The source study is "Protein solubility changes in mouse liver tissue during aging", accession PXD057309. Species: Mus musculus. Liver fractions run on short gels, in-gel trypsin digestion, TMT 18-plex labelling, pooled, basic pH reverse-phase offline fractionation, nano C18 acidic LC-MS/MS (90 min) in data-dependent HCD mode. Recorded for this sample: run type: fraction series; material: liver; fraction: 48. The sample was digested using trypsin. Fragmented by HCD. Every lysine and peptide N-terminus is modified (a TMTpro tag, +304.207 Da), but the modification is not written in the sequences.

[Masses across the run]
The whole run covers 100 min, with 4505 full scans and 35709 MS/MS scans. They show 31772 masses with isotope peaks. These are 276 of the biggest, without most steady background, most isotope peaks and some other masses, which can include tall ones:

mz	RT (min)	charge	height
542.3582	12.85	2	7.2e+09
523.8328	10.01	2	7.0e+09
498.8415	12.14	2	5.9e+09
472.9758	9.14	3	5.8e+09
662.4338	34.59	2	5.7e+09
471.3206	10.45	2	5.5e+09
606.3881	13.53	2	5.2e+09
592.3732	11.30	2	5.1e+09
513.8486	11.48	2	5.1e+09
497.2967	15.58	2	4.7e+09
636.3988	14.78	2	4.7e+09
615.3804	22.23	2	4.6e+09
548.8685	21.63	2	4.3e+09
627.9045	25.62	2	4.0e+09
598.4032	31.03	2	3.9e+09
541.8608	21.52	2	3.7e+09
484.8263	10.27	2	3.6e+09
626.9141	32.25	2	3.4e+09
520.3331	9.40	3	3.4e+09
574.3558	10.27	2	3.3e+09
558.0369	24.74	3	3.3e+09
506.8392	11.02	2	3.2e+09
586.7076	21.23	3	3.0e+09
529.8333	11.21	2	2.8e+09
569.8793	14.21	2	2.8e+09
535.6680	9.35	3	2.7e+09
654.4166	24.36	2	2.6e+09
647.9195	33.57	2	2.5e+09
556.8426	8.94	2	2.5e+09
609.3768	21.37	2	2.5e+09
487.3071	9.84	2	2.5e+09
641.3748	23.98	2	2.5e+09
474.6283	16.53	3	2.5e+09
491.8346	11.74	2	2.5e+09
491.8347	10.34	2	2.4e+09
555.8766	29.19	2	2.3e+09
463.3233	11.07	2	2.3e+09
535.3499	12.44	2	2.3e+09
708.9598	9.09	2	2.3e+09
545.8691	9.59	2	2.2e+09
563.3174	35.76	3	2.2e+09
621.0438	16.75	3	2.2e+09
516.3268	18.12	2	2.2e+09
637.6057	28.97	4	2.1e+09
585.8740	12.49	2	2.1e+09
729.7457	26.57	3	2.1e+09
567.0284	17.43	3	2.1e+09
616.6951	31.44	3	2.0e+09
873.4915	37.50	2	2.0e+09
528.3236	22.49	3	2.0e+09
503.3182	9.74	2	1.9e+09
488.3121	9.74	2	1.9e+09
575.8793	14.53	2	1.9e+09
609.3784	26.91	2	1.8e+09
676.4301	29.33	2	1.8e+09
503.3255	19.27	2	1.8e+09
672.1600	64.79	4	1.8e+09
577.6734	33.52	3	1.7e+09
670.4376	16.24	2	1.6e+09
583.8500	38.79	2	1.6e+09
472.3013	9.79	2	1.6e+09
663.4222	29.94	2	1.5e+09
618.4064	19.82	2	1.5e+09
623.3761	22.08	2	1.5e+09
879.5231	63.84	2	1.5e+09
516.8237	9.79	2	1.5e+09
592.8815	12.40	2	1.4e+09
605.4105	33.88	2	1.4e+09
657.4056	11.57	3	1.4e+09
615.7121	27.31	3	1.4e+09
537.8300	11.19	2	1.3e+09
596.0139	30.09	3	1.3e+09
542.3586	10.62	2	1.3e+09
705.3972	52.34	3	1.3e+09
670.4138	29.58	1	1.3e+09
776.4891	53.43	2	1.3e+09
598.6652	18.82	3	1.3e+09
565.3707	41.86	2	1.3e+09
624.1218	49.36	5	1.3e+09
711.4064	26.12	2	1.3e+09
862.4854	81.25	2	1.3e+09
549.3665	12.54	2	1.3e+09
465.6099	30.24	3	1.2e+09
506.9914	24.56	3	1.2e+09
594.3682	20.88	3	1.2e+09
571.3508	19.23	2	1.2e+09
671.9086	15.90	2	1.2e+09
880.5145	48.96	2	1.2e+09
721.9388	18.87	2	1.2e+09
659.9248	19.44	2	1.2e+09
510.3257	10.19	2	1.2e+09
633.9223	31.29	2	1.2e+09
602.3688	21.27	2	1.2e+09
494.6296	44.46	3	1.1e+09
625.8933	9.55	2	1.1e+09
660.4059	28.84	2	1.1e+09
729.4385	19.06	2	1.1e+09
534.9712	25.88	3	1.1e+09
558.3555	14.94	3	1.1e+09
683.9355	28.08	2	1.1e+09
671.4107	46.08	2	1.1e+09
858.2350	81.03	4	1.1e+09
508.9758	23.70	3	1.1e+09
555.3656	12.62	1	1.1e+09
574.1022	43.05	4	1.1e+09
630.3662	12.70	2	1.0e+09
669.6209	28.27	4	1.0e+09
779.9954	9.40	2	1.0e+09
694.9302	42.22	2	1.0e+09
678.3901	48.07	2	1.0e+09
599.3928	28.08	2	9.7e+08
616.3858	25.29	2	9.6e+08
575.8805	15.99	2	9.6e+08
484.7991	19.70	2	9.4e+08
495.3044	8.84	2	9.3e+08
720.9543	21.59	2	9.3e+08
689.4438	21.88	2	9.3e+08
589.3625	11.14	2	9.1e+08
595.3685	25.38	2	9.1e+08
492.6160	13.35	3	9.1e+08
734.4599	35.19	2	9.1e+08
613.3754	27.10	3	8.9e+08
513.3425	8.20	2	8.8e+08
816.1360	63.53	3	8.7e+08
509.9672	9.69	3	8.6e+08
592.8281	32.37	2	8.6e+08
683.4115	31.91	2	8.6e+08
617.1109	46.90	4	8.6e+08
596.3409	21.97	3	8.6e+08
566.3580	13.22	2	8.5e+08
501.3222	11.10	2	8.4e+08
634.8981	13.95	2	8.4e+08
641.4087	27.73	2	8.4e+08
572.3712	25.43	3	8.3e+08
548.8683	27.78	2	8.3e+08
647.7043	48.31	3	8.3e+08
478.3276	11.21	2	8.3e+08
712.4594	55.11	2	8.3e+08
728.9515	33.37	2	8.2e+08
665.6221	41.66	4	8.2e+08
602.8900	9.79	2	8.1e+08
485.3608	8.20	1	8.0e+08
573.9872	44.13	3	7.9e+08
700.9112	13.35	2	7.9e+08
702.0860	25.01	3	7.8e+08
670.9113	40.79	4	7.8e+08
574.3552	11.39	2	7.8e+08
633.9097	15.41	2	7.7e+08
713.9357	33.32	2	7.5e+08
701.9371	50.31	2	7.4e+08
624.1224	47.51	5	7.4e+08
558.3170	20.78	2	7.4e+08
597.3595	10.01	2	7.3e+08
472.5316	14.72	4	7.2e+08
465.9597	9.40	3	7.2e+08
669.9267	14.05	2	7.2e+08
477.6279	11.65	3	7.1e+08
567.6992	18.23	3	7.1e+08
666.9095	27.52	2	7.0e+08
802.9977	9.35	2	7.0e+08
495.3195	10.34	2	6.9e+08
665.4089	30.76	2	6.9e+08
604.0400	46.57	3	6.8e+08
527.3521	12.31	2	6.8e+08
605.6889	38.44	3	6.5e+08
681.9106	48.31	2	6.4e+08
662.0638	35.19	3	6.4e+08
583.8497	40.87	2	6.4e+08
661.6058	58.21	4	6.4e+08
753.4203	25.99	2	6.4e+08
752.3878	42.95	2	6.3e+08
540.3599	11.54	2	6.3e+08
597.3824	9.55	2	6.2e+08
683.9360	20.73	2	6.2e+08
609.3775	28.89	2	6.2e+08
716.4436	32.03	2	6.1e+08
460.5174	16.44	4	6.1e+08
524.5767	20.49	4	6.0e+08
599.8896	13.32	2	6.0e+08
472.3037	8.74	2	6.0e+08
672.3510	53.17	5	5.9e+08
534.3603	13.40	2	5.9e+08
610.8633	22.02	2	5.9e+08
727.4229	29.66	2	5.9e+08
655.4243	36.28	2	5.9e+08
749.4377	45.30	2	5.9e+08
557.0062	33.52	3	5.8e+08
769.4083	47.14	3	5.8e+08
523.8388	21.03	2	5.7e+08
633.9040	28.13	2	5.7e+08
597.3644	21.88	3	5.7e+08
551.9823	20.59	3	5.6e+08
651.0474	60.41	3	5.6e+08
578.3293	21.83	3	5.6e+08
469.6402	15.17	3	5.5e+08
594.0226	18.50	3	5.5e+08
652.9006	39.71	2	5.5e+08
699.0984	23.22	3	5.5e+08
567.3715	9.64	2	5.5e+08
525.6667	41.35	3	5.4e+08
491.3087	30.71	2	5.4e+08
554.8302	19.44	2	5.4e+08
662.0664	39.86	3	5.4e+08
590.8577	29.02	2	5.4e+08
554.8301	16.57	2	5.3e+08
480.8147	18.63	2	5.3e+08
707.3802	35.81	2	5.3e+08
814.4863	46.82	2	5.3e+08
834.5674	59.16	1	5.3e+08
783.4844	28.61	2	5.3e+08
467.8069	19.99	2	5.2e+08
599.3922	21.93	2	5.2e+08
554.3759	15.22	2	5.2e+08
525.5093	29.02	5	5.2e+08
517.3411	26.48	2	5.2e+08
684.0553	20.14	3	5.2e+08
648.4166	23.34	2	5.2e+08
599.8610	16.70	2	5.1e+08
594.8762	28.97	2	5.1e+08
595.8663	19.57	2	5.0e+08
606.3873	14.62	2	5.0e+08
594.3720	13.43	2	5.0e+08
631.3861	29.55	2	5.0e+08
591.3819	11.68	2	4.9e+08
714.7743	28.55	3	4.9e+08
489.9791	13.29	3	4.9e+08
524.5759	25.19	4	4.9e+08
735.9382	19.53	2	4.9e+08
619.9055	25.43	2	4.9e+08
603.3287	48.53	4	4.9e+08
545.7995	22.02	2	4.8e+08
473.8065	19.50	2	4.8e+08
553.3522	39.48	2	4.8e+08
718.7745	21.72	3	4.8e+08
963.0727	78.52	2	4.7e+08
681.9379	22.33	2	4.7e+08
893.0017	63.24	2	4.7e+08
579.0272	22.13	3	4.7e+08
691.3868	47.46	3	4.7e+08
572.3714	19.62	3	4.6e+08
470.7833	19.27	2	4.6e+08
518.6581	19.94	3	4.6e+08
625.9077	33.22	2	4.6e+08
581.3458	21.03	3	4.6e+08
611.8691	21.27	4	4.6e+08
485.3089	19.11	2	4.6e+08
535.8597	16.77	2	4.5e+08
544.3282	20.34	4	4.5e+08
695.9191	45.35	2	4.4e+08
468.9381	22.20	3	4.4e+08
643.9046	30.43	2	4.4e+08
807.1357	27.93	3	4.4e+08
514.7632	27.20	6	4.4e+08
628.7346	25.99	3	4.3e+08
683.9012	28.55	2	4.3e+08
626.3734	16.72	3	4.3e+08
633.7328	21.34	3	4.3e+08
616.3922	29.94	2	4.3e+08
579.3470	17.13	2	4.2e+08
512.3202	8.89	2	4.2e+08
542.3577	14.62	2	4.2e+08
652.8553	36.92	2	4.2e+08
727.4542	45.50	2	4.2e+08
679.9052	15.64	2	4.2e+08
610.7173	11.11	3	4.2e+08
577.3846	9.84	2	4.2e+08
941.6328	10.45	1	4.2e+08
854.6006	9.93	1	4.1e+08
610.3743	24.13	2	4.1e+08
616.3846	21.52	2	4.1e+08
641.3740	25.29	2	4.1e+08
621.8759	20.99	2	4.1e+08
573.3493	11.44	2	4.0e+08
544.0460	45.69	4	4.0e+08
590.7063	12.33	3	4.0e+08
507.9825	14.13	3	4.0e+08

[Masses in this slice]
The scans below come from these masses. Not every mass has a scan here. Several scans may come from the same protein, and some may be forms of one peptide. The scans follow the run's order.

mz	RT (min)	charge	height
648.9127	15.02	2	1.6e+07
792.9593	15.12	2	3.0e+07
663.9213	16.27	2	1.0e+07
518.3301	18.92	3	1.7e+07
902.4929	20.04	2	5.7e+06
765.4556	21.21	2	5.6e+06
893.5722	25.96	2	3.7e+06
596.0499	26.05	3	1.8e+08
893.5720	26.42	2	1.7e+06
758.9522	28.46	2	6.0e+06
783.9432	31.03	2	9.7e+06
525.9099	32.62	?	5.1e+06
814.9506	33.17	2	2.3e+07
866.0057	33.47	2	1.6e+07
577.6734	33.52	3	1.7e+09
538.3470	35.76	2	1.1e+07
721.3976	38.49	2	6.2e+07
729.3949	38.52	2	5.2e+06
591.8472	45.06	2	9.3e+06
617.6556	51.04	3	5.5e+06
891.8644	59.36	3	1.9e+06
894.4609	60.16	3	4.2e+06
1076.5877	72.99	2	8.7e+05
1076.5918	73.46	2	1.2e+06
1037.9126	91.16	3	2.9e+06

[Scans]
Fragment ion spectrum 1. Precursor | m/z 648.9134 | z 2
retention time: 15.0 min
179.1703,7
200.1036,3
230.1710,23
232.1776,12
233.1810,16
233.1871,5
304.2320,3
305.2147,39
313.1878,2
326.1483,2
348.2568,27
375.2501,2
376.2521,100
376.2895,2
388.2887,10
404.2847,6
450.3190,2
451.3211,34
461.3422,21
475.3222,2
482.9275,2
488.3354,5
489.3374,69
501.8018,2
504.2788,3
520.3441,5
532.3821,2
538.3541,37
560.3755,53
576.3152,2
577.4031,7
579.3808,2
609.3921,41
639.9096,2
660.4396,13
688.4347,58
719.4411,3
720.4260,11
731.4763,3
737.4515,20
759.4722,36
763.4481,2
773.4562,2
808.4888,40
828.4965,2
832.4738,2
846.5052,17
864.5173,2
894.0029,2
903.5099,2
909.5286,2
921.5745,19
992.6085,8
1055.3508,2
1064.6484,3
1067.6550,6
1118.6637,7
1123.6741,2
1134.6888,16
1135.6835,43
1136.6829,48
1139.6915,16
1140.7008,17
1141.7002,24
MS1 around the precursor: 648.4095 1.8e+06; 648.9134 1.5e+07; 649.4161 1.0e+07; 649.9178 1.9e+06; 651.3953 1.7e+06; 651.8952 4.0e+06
Peptide: AIAQASK - 0.99
Annotated peaks: 200.10 = internal-AQ, 305.21 = whole tag, 313.19 = internal-IAQ, 348.26 = a1, 376.25 = b1, 451.32 = y1, 461.34 = a2, 489.34 = b2, 520.34 = y2-H2O, 532.38 = a3, 538.35 = y2, 560.38 = b3, 609.39 = y3, 639.91 = precursor-H2O²⁺, 660.44 = a4, 688.43 = b4, 719.44 = y4-H2O, 720.43 = y4-NH3, 731.48 = a5, 737.45 = y4, 759.47 = b5, 808.49 = y5, 828.50 = b6-H2O, 846.51 = b6, 921.57 = y6

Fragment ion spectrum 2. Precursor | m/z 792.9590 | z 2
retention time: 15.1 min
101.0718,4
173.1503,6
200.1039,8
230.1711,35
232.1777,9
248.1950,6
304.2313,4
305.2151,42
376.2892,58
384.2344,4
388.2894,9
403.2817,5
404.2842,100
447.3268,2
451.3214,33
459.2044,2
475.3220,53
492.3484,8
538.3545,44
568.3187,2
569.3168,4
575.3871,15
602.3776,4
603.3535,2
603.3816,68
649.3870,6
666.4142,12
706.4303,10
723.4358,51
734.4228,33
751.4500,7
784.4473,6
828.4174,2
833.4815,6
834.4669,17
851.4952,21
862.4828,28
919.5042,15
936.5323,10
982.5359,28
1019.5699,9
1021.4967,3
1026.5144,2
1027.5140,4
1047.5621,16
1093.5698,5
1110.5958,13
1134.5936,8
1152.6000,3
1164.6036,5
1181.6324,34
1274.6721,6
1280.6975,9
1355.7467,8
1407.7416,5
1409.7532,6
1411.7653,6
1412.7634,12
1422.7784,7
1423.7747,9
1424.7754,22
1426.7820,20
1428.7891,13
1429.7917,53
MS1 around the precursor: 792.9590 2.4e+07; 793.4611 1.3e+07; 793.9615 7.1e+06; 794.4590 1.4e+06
Peptide: VAQMQGQSK - 0.99
Annotated peaks: 101.07 = imm Q, 200.10 = internal-AQ, 305.22 = whole tag, 376.29 = a1, 404.28 = b1, 447.33 = a2, 451.32 = y1, 459.20 = internal-AQMQ, 475.32 = b2, 538.35 = y2, 575.39 = a3, 603.38 = b3, 649.39 = y3-NH3, 666.41 = y3, 706.43 = a4, 723.44 = y4, 734.42 = b4, 784.45 = precursor-NH3²⁺, 833.48 = y5-H2O, 834.47 = y5-NH3, 851.50 = y5, 862.48 = b5, 919.50 = b6, 982.54 = y6, 1019.57 = a7, 1047.56 = b7, 1093.57 = y7-NH3, 1110.60 = y7, 1134.59 = b8, 1164.60 = y8-NH3, 1181.63 = y8

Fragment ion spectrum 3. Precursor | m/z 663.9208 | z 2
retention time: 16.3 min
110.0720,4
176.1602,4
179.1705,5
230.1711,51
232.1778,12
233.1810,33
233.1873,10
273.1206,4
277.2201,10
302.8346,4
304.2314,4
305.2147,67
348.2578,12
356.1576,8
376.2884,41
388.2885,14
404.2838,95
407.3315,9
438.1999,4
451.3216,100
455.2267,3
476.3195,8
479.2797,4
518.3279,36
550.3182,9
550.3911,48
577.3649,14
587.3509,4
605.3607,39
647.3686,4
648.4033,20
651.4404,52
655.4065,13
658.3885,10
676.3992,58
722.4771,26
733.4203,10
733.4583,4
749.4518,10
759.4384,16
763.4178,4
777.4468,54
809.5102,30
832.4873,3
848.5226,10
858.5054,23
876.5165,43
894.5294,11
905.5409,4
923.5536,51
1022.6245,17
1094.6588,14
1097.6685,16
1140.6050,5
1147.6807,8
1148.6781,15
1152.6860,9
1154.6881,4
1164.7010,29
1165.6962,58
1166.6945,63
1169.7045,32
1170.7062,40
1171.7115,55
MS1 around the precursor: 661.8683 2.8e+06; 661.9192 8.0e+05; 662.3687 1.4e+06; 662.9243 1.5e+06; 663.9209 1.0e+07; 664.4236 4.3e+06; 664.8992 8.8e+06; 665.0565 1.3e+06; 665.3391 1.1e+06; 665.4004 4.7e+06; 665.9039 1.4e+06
Peptide: VNSATVK - 0.99
Annotated peaks: 273.12 = internal-NSA, 305.21 = whole tag, 376.29 = a1, 404.28 = b1, 451.32 = y1, 518.33 = b2, 550.39 = y2, 577.36 = a3, 587.35 = b3-H2O, 605.36 = b3, 648.40 = a4, 651.44 = y3, 655.41 = precursor-NH3²⁺, 658.39 = b4-H2O, 676.40 = b4, 722.48 = y4, 749.45 = a5, 759.44 = b5-H2O, 777.45 = b5, 809.51 = y5, 848.52 = a6, 858.51 = b6-H2O, 876.52 = b6, 905.54 = y6-H2O, 923.55 = y6

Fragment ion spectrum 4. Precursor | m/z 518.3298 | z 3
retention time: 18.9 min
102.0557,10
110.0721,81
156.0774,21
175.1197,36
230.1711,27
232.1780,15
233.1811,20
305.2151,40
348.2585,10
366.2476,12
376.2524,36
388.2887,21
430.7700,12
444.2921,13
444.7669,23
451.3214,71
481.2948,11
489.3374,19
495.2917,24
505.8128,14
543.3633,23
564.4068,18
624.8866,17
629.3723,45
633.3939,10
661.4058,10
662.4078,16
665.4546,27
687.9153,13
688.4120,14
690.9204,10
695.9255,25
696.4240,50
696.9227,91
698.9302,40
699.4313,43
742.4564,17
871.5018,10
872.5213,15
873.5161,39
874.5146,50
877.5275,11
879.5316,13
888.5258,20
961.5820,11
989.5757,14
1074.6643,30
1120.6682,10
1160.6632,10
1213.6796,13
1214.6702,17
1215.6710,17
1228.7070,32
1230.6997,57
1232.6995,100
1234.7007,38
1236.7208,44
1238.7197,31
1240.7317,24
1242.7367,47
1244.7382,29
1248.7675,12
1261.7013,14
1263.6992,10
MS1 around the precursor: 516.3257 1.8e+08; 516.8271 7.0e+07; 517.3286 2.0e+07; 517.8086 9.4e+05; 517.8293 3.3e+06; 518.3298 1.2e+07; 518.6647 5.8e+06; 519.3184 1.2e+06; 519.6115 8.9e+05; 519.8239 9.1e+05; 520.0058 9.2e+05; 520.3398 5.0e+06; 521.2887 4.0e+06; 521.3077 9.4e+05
Peptide: RQGLETLK - 0.90
Annotated peaks: 102.06 = imm E, 305.22 = whole tag, 444.77 = b5²⁺, 451.32 = y1, 495.29 = b6²⁺, 564.41 = y2, 629.37 = b3-NH3, 665.45 = y3, 742.46 = b4-NH3, 871.50 = b5-NH3, 888.53 = b5, 961.58 = a6, 989.58 = b6

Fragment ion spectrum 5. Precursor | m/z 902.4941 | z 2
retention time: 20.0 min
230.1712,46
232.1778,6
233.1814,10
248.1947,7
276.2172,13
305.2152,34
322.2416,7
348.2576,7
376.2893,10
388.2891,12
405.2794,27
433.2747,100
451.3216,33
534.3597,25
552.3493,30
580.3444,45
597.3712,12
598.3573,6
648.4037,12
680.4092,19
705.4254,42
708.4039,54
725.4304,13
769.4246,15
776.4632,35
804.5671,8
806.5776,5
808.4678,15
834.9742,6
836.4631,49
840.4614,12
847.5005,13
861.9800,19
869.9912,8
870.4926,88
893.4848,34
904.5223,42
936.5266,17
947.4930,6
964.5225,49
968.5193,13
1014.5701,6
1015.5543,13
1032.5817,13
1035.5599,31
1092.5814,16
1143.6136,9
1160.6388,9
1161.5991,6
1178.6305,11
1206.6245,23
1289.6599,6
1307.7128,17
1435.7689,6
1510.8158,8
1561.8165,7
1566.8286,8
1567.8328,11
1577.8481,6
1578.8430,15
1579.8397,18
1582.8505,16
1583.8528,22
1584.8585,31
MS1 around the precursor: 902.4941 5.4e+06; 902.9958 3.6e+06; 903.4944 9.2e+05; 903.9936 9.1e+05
Peptide: QFQQGAAGNM(+15.99)K - 0.99
Annotated peaks: 305.22 = whole tag, 405.28 = a1, 433.27 = b1, 451.32 = y1, 534.36 = y2-CH4SO, 552.35 = a2, 580.34 = b2, 598.36 = y2, 648.40 = y3-CH4SO, 680.41 = a3, 705.43 = y4-CH4SO, 708.40 = b3, 769.42 = y4, 776.46 = y5-CH4SO, 808.47 = a4, 836.46 = b4, 840.46 = y5, 847.50 = y6-CH4SO, 870.49 = precursor-CH4SO²⁺, 893.48 = b5, 904.52 = y7-CH4SO, 936.53 = a6, 947.49 = b6-NH3, 964.52 = b6, 968.52 = y7, 1032.58 = y8-CH4SO, 1035.56 = b7, 1092.58 = b8, 1160.64 = y9-CH4SO, 1178.63 = a9, 1206.62 = b9, 1289.66 = b10-CH4SO, 1307.71 = y10-CH4SO

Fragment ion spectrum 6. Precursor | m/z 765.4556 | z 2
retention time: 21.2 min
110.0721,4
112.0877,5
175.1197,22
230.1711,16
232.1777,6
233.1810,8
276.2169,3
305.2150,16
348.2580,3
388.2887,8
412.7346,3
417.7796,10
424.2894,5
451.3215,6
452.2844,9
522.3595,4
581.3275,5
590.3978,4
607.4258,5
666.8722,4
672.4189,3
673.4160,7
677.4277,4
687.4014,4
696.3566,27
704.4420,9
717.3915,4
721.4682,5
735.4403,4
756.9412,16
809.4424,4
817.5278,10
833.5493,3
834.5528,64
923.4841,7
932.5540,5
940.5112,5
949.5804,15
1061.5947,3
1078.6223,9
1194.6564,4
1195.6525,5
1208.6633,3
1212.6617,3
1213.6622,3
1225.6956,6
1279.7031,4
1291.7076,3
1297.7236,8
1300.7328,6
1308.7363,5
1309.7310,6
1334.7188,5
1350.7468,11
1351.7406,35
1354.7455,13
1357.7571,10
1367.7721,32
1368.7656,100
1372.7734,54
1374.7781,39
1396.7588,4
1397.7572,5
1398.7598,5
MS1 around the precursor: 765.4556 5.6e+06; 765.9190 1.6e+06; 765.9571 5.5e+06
Peptide: FEDLNKR - 0.99
Annotated peaks: 112.09 = imm R-NH3, 175.12 = y1, 305.22 = whole tag, 417.78 = y4²⁺, 424.29 = a1, 452.28 = b1, 581.33 = b2, 590.40 = y2-NH3, 607.43 = y2, 696.36 = b3, 704.44 = y3-NH3, 721.47 = y3, 756.94 = precursor-NH3²⁺, 809.44 = b4, 817.53 = y4-NH3, 834.55 = y4, 923.48 = b5, 932.55 = y5-NH3, 949.58 = y5, 1061.59 = y6-NH3, 1078.62 = y6

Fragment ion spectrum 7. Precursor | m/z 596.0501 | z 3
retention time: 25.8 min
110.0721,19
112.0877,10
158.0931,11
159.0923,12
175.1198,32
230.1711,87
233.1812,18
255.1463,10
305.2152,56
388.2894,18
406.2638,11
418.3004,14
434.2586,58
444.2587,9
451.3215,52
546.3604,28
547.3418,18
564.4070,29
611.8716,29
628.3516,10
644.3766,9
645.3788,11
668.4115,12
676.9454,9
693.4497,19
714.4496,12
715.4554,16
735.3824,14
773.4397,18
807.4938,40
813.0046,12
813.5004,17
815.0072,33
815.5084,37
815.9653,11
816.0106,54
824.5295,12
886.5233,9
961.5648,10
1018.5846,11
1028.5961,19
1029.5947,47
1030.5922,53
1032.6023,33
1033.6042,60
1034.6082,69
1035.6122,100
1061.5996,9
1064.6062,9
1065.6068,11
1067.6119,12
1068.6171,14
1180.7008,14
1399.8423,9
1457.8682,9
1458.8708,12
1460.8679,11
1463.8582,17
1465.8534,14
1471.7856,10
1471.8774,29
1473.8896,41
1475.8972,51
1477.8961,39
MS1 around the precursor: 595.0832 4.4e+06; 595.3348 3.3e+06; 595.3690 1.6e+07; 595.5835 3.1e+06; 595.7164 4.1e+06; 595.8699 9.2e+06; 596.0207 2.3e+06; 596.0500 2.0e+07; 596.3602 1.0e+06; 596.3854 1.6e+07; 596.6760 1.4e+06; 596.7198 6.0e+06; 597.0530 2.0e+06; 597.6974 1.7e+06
Peptide: ELKNEIK - 0.99
Annotated peaks: 305.22 = whole tag, 406.26 = a1, 434.26 = b1, 451.32 = y1, 547.34 = b2, 564.41 = y2, 611.87 = b5²⁺, 668.41 = b6²⁺, 676.95 = y6²⁺, 693.45 = y3, 807.49 = y4

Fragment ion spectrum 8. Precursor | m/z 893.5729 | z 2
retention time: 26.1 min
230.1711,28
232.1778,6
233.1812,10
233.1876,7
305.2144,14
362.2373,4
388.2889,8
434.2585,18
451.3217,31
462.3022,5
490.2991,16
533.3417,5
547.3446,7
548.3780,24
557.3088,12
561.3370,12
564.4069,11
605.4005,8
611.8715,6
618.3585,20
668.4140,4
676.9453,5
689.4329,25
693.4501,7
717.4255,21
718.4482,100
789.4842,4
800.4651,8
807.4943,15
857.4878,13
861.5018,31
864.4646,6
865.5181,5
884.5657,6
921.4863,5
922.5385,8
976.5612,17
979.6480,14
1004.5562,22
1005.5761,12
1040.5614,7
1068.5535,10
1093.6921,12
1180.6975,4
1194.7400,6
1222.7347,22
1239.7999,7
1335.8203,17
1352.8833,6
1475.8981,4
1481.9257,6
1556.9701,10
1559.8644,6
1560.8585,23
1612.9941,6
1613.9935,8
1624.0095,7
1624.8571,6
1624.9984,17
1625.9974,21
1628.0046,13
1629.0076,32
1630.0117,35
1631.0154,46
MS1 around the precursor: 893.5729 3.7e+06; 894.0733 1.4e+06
The same neutral mass as scan 7, in a different charge state and at about the same time. Shared peaks include scan 7's b2, b5²⁺, b6²⁺, y1, y2, y3, y4 and y6²⁺.
Peptide: ELKNEIK - 0.99
Annotated peaks: 305.21 = whole tag, 434.26 = b1, 451.32 = y1, 547.34 = b2, 564.41 = y2, 611.87 = b5²⁺, 668.41 = b6²⁺, 676.95 = y6²⁺, 693.45 = y3, 789.48 = y4-H2O, 807.49 = y4, 884.57 = precursor-H2O²⁺, 979.65 = b3, 1093.69 = b4, 1194.74 = a5, 1222.73 = b5, 1239.80 = y5, 1335.82 = b6, 1352.88 = y6

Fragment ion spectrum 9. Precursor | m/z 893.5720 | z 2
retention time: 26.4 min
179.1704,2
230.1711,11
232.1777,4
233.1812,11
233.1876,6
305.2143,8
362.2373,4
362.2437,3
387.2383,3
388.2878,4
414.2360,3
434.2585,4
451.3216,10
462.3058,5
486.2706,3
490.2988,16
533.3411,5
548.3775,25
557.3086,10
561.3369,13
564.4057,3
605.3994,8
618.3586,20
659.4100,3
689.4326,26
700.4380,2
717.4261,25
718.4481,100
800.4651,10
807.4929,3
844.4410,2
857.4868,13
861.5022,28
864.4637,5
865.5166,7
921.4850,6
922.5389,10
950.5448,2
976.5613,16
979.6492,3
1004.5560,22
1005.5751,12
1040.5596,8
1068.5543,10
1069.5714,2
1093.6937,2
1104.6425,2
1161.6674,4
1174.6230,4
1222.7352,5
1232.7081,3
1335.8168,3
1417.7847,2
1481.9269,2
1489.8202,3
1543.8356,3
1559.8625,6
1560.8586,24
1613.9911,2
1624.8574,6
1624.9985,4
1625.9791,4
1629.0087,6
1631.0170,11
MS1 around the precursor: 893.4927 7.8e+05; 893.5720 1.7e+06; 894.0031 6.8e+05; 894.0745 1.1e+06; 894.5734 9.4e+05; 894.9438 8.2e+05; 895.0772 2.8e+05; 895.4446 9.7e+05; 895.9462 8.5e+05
Same neutral mass as scan 7, at another charge. The peaks in common include scan 7's b1, y1, y2 and y4.
Peptide: ELKNEIK - 0.90
Annotated peaks: 305.21 = whole tag, 434.26 = b1, 451.32 = y1, 564.41 = y2, 659.41 = b6-H2O²⁺, 807.49 = y4, 979.65 = b3, 1093.69 = b4, 1222.74 = b5, 1335.82 = b6

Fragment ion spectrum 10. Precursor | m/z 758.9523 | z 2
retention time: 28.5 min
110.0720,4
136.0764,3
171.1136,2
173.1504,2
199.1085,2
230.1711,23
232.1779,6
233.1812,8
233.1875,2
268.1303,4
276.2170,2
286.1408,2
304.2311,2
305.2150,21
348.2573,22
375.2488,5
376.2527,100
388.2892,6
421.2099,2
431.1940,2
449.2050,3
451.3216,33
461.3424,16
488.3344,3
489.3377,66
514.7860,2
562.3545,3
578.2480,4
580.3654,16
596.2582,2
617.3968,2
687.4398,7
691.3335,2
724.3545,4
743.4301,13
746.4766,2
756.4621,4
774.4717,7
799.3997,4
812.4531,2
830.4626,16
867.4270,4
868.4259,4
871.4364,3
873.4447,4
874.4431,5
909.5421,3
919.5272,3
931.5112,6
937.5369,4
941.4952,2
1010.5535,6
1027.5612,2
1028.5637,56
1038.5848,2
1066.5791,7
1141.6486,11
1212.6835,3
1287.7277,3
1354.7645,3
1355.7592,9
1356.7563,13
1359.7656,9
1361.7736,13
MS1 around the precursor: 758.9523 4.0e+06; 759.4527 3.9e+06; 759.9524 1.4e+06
Peptide: ALPTSYEK - 0.99
Annotated peaks: 136.08 = imm Y, 171.11 = internal-PT-CO, 199.11 = internal-PT, 268.13 = internal-PTS-H2O, 286.14 = internal-PTS, 305.22 = whole tag, 348.26 = a1, 376.25 = b1, 449.21 = internal-PTSY, 451.32 = y1, 461.34 = a2, 489.34 = b2, 514.79 = y6²⁺, 562.35 = y2-H2O, 578.25 = internal-PTSYE, 580.37 = y2, 687.44 = b4, 743.43 = y3, 746.48 = a5, 756.46 = b5-H2O, 774.47 = b5, 812.45 = y4-H2O, 830.46 = y4, 909.54 = a6, 919.53 = b6-H2O, 931.51 = y5, 937.54 = b6, 1010.55 = y6-H2O, 1028.56 = y6, 1038.58 = a7, 1066.58 = b7, 1141.65 = y7

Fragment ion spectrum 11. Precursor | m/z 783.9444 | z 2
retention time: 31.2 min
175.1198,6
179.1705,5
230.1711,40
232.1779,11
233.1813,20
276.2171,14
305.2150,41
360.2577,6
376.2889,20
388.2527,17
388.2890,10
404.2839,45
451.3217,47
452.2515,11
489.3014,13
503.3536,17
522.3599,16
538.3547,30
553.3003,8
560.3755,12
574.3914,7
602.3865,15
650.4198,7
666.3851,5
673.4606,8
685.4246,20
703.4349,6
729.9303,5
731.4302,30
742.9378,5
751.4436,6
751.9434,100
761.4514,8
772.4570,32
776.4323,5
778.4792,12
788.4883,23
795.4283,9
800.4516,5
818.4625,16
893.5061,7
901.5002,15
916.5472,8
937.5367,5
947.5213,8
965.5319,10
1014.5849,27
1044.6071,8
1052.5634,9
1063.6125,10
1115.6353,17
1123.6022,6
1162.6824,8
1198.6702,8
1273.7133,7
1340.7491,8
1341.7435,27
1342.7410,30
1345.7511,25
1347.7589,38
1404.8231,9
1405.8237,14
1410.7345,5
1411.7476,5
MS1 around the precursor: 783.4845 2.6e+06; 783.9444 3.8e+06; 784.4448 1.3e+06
Peptide: M(+15.99)TLESFSK - 0.99
Annotated peaks: 305.22 = whole tag, 451.32 = y1, 452.25 = b1, 489.30 = b2-CH4SO, 538.35 = y2, 553.30 = b2, 602.39 = b3-CH4SO, 666.39 = b3, 685.42 = y3, 731.43 = b4-CH4SO, 751.94 = precursor-CH4SO²⁺, 772.46 = y4, 795.43 = b4, 818.46 = b5-CH4SO, 901.50 = y5, 965.53 = b6-CH4SO, 1014.58 = y6, 1052.56 = b7-CH4SO, 1115.64 = y7

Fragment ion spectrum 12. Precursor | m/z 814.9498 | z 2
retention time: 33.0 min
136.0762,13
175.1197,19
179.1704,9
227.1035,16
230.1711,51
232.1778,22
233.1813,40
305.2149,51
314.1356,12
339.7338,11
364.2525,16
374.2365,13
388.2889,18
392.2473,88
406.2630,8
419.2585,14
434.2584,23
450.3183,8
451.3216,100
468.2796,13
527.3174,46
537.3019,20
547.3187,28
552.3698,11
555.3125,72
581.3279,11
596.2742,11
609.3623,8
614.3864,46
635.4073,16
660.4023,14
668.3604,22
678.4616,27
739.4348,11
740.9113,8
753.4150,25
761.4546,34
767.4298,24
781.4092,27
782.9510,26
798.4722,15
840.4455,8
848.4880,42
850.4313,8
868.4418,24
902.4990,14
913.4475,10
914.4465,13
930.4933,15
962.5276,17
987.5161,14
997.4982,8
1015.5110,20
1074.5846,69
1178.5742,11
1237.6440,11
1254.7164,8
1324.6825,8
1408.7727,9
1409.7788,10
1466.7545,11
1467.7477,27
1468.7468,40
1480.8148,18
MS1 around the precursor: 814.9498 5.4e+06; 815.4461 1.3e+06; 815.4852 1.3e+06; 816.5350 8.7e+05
Peptide: SYPESFYK - 0.99
Annotated peaks: 136.08 = imm Y, 227.10 = internal-PE, 305.21 = whole tag, 314.14 = internal-PES, 364.25 = a1, 392.25 = b1, 451.32 = y1, 527.32 = a2, 537.30 = b2-H2O, 555.31 = b2, 614.39 = y2, 753.42 = a4, 761.45 = y3, 781.41 = b4, 840.45 = a5, 848.49 = y4, 850.43 = b5-H2O, 868.44 = b5, 987.52 = a6, 997.50 = b6-H2O, 1015.51 = b6, 1074.58 = y6, 1178.57 = b7, 1237.64 = y7

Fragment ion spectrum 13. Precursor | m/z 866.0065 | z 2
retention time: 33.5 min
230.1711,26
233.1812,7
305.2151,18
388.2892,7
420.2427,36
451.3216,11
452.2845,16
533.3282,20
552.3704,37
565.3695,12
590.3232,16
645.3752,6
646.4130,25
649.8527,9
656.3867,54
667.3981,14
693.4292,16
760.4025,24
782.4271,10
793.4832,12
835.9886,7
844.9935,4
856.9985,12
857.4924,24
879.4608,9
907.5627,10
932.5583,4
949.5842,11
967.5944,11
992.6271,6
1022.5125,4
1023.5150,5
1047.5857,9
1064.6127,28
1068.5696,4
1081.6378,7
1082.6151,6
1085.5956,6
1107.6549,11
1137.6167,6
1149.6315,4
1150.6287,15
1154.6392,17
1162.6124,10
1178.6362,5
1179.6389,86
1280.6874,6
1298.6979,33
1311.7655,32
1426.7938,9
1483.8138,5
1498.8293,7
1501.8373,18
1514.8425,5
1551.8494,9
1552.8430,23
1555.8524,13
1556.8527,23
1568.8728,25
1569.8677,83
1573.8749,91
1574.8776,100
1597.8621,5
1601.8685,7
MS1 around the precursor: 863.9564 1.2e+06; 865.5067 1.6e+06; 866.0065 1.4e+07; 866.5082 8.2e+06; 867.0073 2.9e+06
Peptide: DLLFRDDTK - 0.99
Annotated peaks: 305.22 = whole tag, 420.24 = b1, 451.32 = y1, 533.33 = b2, 552.37 = y2, 590.32 = b7²⁺, 646.41 = b3, 656.39 = y8²⁺, 667.40 = y3, 782.43 = y4, 793.48 = b4, 857.00 = precursor-H2O²⁺, 857.49 = precursor-NH3²⁺, 932.56 = b5-NH3, 949.58 = b5, 1047.59 = b6-NH3, 1064.61 = b6, 1068.57 = y6-NH3, 1085.60 = y6, 1162.61 = b7-NH3, 1179.64 = b7, 1280.69 = b8, 1311.77 = y8

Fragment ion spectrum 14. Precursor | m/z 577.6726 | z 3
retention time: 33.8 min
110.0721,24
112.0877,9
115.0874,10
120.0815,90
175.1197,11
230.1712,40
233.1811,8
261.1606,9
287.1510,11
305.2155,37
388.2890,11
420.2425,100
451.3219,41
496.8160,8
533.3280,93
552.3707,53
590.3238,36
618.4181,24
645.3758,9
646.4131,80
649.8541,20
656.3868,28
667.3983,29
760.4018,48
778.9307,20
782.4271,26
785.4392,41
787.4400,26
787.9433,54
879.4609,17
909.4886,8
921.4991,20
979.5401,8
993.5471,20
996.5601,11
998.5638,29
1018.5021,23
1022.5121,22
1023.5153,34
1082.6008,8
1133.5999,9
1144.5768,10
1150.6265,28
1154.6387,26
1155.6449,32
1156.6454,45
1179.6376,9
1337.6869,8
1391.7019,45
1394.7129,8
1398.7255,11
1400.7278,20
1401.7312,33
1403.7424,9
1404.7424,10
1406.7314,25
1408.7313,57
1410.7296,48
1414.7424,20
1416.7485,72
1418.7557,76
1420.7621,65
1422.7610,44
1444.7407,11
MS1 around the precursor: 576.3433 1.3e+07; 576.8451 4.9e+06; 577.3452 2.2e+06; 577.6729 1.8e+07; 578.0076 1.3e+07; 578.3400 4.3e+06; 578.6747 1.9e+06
The same neutral mass as scan 13, at another charge and at about the same time. Shared peaks include that scan's b3, b7, b7²⁺, y1, y2, y3, y4 and y8²⁺.
Peptide: DLLFRDDTK - 0.99
Annotated peaks: 112.09 = imm R-NH3, 120.08 = imm F, 305.22 = whole tag, 420.24 = b1, 451.32 = y1, 533.33 = b2, 552.37 = y2, 590.32 = b7²⁺, 618.42 = a3, 646.41 = b3, 656.39 = y8²⁺, 667.40 = y3, 782.43 = y4, 921.50 = y5-NH3, 1179.64 = b7

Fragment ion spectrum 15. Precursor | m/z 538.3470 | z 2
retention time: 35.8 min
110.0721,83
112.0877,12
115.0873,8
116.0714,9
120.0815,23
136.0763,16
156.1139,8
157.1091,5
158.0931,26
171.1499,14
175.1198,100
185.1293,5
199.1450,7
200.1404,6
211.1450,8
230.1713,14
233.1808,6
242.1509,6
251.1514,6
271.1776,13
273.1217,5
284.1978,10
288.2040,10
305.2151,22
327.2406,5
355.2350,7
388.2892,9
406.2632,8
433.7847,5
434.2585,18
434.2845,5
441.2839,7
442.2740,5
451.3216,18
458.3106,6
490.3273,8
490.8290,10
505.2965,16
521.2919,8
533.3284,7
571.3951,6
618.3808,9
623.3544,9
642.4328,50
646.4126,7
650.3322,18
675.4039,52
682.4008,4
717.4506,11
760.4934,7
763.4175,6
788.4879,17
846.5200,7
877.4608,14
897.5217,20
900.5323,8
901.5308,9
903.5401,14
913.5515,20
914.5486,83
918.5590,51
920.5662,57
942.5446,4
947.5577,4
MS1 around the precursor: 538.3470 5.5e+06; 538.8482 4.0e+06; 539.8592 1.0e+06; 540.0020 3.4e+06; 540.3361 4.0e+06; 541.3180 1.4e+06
Peptide: EALGLLR - 0.99
Annotated peaks: 112.09 = imm R-NH3, 157.11 = y1-H2O, 158.09 = y1-NH3, 175.12 = y1, 242.15 = internal-ALG, 271.18 = y2-NH3, 284.20 = internal-LGL, 288.20 = y2, 305.22 = whole tag, 355.24 = internal-ALGL, 406.26 = a1, 434.26 = b1, 441.28 = y4-NH3, 458.31 = y4, 505.30 = b2, 571.40 = y5, 618.38 = b3, 642.43 = y6, 675.40 = b4, 760.49 = a5, 788.49 = b5

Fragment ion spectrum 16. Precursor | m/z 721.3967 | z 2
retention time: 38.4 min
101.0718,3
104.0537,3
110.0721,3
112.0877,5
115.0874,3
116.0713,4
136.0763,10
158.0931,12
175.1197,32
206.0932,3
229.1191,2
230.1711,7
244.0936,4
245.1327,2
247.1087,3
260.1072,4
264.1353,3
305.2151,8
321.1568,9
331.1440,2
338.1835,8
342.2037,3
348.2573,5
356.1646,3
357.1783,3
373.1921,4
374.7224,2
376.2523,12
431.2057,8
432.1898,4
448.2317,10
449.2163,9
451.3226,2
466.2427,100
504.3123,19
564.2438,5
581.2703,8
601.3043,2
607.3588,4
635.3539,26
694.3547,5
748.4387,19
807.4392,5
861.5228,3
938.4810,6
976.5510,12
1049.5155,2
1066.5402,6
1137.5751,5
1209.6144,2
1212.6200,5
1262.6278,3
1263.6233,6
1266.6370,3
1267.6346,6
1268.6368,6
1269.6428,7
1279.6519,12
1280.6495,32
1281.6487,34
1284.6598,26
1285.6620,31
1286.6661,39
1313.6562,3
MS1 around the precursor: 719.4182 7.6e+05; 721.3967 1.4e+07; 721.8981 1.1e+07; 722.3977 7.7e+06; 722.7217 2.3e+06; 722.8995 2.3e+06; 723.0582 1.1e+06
Peptide: AQMLLDQYR - 0.99
Annotated peaks: 101.07 = imm Q, 104.05 = imm M, 112.09 = imm R-NH3, 136.08 = imm Y, 158.09 = y1-NH3, 175.12 = y1, 229.12 = internal-LD, 244.09 = internal-DQ, 245.13 = internal-ML, 260.11 = internal-QM, 305.22 = whole tag, 321.16 = y2-NH3, 338.18 = y2, 342.20 = internal-LLD, 348.26 = a1, 357.18 = internal-LDQ, 373.19 = internal-QML, 376.25 = b1, 448.23 = y3-H2O, 449.22 = y3-NH3, 466.24 = y3, 504.31 = b2, 564.24 = y4-NH3, 581.27 = y4, 607.36 = a3, 635.35 = b3, 694.35 = y5, 748.44 = b4, 807.44 = y6, 861.52 = b5, 938.48 = y7, 976.55 = b6, 1049.52 = y8-NH3, 1066.54 = y8

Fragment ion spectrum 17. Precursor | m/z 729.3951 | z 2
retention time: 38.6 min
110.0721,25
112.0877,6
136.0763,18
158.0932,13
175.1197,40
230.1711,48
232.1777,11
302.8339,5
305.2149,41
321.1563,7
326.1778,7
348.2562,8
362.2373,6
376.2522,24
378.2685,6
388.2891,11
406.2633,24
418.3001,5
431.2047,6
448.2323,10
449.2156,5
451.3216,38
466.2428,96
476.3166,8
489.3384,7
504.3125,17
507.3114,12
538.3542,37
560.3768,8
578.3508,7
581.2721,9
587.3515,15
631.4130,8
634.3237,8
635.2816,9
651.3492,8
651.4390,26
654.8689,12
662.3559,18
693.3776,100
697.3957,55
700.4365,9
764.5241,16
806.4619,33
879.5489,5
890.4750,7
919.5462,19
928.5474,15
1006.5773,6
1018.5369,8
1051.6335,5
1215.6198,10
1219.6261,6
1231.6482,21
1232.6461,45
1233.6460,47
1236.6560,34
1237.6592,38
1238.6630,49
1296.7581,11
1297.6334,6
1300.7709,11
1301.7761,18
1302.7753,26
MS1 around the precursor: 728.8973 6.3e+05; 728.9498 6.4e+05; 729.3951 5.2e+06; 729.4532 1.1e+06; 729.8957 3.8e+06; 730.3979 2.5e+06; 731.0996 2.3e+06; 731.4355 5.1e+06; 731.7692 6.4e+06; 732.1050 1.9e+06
Relative to scan 16, this peptide measures about 16.00 Da heavier. The peaks in common include scan 16's b1, b2, y1, y3 and y4. Shifted by that mass: scan 16's b3 to 651.35.
Peptide: AQM(+15.99)LLDQYR - 0.99
Annotated peaks: 112.09 = imm R-NH3, 136.08 = imm Y, 158.09 = y1-NH3, 175.12 = y1, 305.21 = whole tag, 321.16 = y2-NH3, 348.26 = a1, 376.25 = b1, 448.23 = y3-H2O, 449.22 = y3-NH3, 466.24 = y3, 476.32 = a2, 504.31 = b2, 581.27 = y4, 587.35 = b3-CH4SO, 634.32 = b3-NH3, 651.35 = b3, 697.40 = precursor-CH4SO²⁺, 700.44 = b4-CH4SO, 890.48 = y7-CH4SO, 928.55 = b6-CH4SO, 1018.54 = y8-CH4SO
Probably co-isolated: TTADILSK, 2+, precursor 728.95. Ions: 451.32 = y1, 507.31 = b2, 538.35 = y2, 578.35 = b3, 651.44 = y3, 693.38 = b4, 764.52 = y4, 806.46 = b5, 879.55 = y5, 919.55 = b6, 1006.58 = b7, 1051.63 = y7

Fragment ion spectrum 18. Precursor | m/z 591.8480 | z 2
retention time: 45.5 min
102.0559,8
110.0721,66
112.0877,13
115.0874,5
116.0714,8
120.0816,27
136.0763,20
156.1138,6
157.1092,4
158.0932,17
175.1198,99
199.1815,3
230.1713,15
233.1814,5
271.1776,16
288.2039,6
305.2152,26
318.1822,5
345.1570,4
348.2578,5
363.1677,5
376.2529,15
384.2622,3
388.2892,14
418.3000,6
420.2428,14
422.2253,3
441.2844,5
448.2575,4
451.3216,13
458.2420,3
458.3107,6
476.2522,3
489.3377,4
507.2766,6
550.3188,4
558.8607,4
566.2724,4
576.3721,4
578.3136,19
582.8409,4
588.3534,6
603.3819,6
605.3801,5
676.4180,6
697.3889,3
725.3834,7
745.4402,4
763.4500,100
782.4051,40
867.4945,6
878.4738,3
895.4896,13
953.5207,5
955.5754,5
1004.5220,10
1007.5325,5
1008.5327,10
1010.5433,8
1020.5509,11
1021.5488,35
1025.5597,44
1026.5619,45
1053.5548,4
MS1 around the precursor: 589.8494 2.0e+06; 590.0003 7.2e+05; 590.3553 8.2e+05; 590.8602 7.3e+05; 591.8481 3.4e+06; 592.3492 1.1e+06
Peptide: DSAFGLLR - 0.99
Annotated peaks: 112.09 = imm R-NH3, 120.08 = imm F, 157.11 = y1-H2O, 158.09 = y1-NH3, 175.12 = y1, 271.18 = y2-NH3, 288.20 = y2, 305.22 = whole tag, 318.18 = internal-FGL, 363.17 = internal-SAFG, 384.26 = y3-NH3, 420.24 = b1, 441.28 = y4-NH3, 458.31 = y4, 507.28 = b2, 550.32 = a3, 578.31 = b3, 582.84 = precursor-H2O²⁺, 588.35 = y5-NH3, 605.38 = y5, 676.42 = y6, 697.39 = a4, 725.38 = b4, 745.44 = y7-H2O, 763.45 = y7, 782.41 = b5, 867.49 = a6, 895.49 = b6

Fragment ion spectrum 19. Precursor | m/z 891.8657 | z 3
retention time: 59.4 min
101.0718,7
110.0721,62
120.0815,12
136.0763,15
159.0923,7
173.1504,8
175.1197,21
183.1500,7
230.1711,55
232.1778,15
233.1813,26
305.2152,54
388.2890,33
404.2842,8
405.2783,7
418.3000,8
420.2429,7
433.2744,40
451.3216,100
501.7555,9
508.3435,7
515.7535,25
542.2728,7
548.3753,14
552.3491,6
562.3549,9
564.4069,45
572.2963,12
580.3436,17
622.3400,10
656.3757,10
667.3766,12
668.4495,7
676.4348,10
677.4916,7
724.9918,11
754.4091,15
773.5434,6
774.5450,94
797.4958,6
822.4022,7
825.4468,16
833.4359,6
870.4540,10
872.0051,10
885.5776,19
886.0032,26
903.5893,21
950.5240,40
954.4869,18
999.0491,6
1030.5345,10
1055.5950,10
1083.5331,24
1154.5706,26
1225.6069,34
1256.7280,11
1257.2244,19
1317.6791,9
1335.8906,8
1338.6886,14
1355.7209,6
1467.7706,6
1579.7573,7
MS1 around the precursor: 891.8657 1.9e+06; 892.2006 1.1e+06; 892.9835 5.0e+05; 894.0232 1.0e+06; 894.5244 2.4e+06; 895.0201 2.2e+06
Peptide: QFSSAEEAALKEPIIK - 0.99
Annotated peaks: 101.07 = imm Q, 120.08 = imm F, 305.22 = whole tag, 405.28 = a1, 433.27 = b1, 451.32 = y1, 552.35 = a2, 562.35 = internal-KE, 564.41 = y2, 580.34 = b2, 667.38 = b3, 668.45 = y6²⁺, 677.49 = y3, 724.99 = y7²⁺, 754.41 = b4, 774.55 = y4, 825.45 = b5, 885.58 = y5-H2O, 886.00 = b11²⁺, 903.59 = y5, 950.52 = b12²⁺, 954.49 = b6, 999.05 = b13²⁺, 1055.60 = b14²⁺, 1083.53 = b7, 1154.57 = b8, 1225.61 = b9, 1335.89 = y6, 1338.69 = b10

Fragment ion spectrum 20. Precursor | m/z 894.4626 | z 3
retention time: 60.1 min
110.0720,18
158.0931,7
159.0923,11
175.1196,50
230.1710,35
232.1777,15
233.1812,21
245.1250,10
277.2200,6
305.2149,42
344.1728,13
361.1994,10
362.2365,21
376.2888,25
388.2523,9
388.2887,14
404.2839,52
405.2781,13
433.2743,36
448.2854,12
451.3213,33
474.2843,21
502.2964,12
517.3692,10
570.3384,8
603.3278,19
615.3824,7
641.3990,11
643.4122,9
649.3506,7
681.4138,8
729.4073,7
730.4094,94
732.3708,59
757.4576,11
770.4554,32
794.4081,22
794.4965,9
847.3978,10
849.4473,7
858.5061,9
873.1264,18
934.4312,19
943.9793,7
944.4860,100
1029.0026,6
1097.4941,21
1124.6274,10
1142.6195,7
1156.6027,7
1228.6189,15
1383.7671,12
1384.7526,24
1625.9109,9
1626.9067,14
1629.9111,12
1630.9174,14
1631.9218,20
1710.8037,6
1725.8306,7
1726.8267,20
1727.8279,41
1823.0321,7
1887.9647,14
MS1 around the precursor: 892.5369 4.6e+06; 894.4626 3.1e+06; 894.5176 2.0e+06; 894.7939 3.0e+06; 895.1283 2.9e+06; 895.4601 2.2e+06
Peptide: M(+15.99)NLDPFNKYSDEEIWR - 0.99
Annotated peaks: 158.09 = y1-NH3, 159.09 = imm W, 175.12 = y1, 305.21 = whole tag, 344.17 = y2-NH3, 361.20 = y2, 474.28 = y3, 502.30 = b2-CH4SO, 603.33 = y4, 615.38 = b3-CH4SO, 730.41 = b4-CH4SO, 732.37 = y5, 794.41 = b4, 847.40 = y6, 873.13 = precursor-CH4SO³⁺, 934.43 = y7, 944.49 = y12²⁺, 1097.49 = y8, 1887.96 = y12

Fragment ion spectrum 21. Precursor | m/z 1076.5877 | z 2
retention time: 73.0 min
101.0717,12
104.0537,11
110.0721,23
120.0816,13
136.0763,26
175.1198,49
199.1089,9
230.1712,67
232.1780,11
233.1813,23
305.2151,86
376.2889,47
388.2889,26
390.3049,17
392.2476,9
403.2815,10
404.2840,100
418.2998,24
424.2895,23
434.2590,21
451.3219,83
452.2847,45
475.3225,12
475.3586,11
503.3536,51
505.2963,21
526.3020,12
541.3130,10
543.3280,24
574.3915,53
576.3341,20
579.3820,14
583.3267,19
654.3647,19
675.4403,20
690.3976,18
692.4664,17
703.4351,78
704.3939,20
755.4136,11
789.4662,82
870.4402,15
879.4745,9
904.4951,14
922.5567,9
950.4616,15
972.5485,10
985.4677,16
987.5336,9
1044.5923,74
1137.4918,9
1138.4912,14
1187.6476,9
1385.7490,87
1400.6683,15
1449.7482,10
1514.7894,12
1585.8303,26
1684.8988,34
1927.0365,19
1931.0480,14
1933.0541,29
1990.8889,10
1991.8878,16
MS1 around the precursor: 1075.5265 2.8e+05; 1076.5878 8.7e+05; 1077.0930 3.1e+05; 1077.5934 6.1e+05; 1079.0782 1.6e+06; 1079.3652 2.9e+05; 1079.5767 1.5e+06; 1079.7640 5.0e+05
Peptide: VVAEPTSLM(+15.99)DVFPTVAR - 0.99
Annotated peaks: 104.05 = imm M, 120.08 = imm F, 175.12 = y1, 305.22 = whole tag, 376.29 = a1, 404.28 = b1, 475.36 = a2, 503.35 = b2, 526.30 = y5-NH3, 543.33 = y5, 574.39 = b3, 675.44 = a4, 690.40 = y6, 703.44 = b4, 789.47 = y7, 904.50 = y8, 987.53 = y9-CH4SO, 1044.59 = precursor-CH4SO²⁺, 1187.65 = y11-CH4SO, 1385.75 = y13-CH4SO, 1449.75 = y13, 1514.79 = y14-CH4SO, 1585.83 = y15-CH4SO, 1684.90 = y16-CH4SO

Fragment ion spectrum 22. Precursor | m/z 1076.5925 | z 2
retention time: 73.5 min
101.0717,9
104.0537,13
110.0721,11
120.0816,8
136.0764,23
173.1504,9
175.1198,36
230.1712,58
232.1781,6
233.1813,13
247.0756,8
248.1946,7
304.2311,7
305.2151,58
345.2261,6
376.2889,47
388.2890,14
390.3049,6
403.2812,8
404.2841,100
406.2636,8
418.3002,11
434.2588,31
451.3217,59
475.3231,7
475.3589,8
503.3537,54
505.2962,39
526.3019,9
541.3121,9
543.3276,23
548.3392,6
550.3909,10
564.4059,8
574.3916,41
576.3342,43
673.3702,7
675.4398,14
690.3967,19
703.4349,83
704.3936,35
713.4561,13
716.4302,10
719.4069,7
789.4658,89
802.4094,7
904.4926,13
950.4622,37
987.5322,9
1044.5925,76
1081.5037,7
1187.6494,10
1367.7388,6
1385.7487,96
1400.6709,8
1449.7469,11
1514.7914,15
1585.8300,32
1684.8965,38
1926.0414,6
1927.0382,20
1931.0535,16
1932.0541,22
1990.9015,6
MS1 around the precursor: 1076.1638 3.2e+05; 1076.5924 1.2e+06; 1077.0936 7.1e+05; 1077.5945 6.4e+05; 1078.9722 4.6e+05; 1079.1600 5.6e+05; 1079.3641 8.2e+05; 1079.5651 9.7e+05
The same precursor as scan 21 and at about the same time. Shared peaks include scan 21's b3, b4, y1, y5, y6, y7, y8 and y13.
Peptide: VVAEPTSLM(+15.99)DVFPTVAR - 0.99
Annotated peaks: 104.05 = imm M, 120.08 = imm F, 175.12 = y1, 305.22 = whole tag, 345.23 = y3, 376.29 = a1, 404.28 = b1, 475.36 = a2, 503.35 = b2, 526.30 = y5-NH3, 543.33 = y5, 574.39 = b3, 673.37 = y6-NH3, 675.44 = a4, 690.40 = y6, 703.43 = b4, 789.47 = y7, 904.49 = y8, 987.53 = y9-CH4SO, 1044.59 = precursor-CH4SO²⁺, 1187.65 = y11-CH4SO, 1385.75 = y13-CH4SO, 1449.75 = y13, 1514.79 = y14-CH4SO, 1585.83 = y15-CH4SO, 1684.90 = y16-CH4SO

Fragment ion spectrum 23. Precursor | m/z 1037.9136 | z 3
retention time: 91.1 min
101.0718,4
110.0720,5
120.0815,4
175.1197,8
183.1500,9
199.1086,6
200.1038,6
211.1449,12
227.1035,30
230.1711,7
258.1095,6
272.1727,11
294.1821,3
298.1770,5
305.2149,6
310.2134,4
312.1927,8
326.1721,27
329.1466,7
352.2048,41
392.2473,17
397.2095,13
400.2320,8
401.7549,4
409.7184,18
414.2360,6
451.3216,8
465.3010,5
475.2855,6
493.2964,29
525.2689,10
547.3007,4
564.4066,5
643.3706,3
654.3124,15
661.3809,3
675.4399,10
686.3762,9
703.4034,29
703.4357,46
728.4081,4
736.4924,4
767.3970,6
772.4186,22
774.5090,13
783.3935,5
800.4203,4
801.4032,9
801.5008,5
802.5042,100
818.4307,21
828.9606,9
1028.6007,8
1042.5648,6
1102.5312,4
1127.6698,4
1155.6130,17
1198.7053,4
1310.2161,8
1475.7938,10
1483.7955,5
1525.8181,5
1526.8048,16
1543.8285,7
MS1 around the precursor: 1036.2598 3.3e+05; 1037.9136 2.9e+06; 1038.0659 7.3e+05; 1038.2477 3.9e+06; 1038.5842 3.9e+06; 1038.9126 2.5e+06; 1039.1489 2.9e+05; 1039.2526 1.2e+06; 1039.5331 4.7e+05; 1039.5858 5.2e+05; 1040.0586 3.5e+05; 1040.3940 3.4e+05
Peptide: STPLVPEVAQEIPLTLSVDDFRQPR - 0.99
Annotated peaks: 101.07 = imm Q, 120.08 = imm F, 175.12 = y1, 183.15 = internal-PL-CO, 199.11 = internal-TP, 200.10 = internal-AQ, 211.14 = internal-PL, 227.10 = internal-PE, 258.11 = internal-QE, 272.17 = y2, 294.18 = internal-TPL-H2O, 305.21 = whole tag, 310.21 = internal-PLV, 312.19 = internal-TPL, 326.17 = internal-VPE, 329.15 = internal-AQE, 352.20 = y5²⁺, 392.25 = b1, 397.21 = internal-PEVA, 400.23 = y3, 409.72 = y6²⁺, 465.30 = a2, 475.29 = b2-H2O, 493.30 = b2, 525.27 = internal-PEVAQ, 654.31 = internal-PEVAQE, 675.44 = a4, 686.38 = y5-NH3, 703.40 = y5, 703.44 = b4, 772.42 = y13²⁺, 774.51 = a5, 800.42 = y6-H2O, 801.40 = y6-NH3, 802.50 = b5, 818.43 = y6, 828.96 = y14²⁺, 1028.60 = b7, 1042.56 = y18²⁺, 1102.53 = y9-NH3, 1127.67 = b8, 1155.61 = y20²⁺, 1198.71 = b9, 1310.22 = y23²⁺, 1525.82 = y13-H2O, 1526.80 = y13-NH3, 1543.83 = y13

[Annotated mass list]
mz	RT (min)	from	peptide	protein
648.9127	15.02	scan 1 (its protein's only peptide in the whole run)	AIAQASK	Ndufa9 (rests on one peptide)
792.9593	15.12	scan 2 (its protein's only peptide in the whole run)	VAQMQGQSK	Cyp7b1 (rests on one peptide)
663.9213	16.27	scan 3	VNSATVK	Man2a1
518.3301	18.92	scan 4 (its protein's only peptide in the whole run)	RQGLETLK	Klhdc7a (rests on one peptide)
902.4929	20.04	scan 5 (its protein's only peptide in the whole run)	QFQQGAAGNM(+15.99)K	Srp54 (rests on one peptide)
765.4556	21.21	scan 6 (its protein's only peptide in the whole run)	FEDLNKR	Gnai1 (or a close relative) (rests on one peptide)
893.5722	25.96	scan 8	ELKNEIK	Uso1
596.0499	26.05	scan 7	ELKNEIK	Uso1
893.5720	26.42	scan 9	ELKNEIK	Uso1
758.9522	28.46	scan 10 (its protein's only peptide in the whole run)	ALPTSYEK	C9 (rests on one peptide)
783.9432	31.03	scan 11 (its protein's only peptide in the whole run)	M(+15.99)TLESFSK	Gsto1 (rests on one peptide)
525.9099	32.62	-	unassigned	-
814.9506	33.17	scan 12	SYPESFYK	Ocln
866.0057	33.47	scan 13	DLLFRDDTK	Tf
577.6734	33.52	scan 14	DLLFRDDTK	Tf
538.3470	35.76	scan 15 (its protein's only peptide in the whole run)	EALGLLR	Zfp444 (rests on one peptide)
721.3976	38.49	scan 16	AQMLLDQYR	Man2a1
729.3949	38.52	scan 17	AQM(+15.99)LLDQYR	Man2a1
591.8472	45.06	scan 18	DSAFGLLR	Tf
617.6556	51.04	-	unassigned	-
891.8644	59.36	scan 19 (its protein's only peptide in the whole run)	QFSSAEEAALKEPIIK	Mccc2 (rests on one peptide)
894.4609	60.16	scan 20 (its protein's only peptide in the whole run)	M(+15.99)NLDPFNKYSDEEIWR	Abcc2 (rests on one peptide)
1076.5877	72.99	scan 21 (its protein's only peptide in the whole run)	VVAEPTSLM(+15.99)DVFPTVAR	Sts (rests on one peptide)
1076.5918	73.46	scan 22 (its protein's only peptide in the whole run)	VVAEPTSLM(+15.99)DVFPTVAR	Sts (rests on one peptide)
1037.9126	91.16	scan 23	STPLVPEVAQEIPLTLSVDDFRQPR	Ocln

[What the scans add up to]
- Scans 3, 16 and 17: 2 peptides of Alpha-mannosidase 2 (Man2a1, P27046). These scans cover residues 399-407 and 668-674 of its 1150 residues.
- Scans 12 and 23: 2 peptides of Occludin (Ocln, Q61146). These scans cover residues 334-366 of its 521 residues.
- Scans 13, 14 and 18: 2 peptides of Serotransferrin (Tf, Q921I1). These scans cover residues 316-323 and 646-654 of its 697 residues.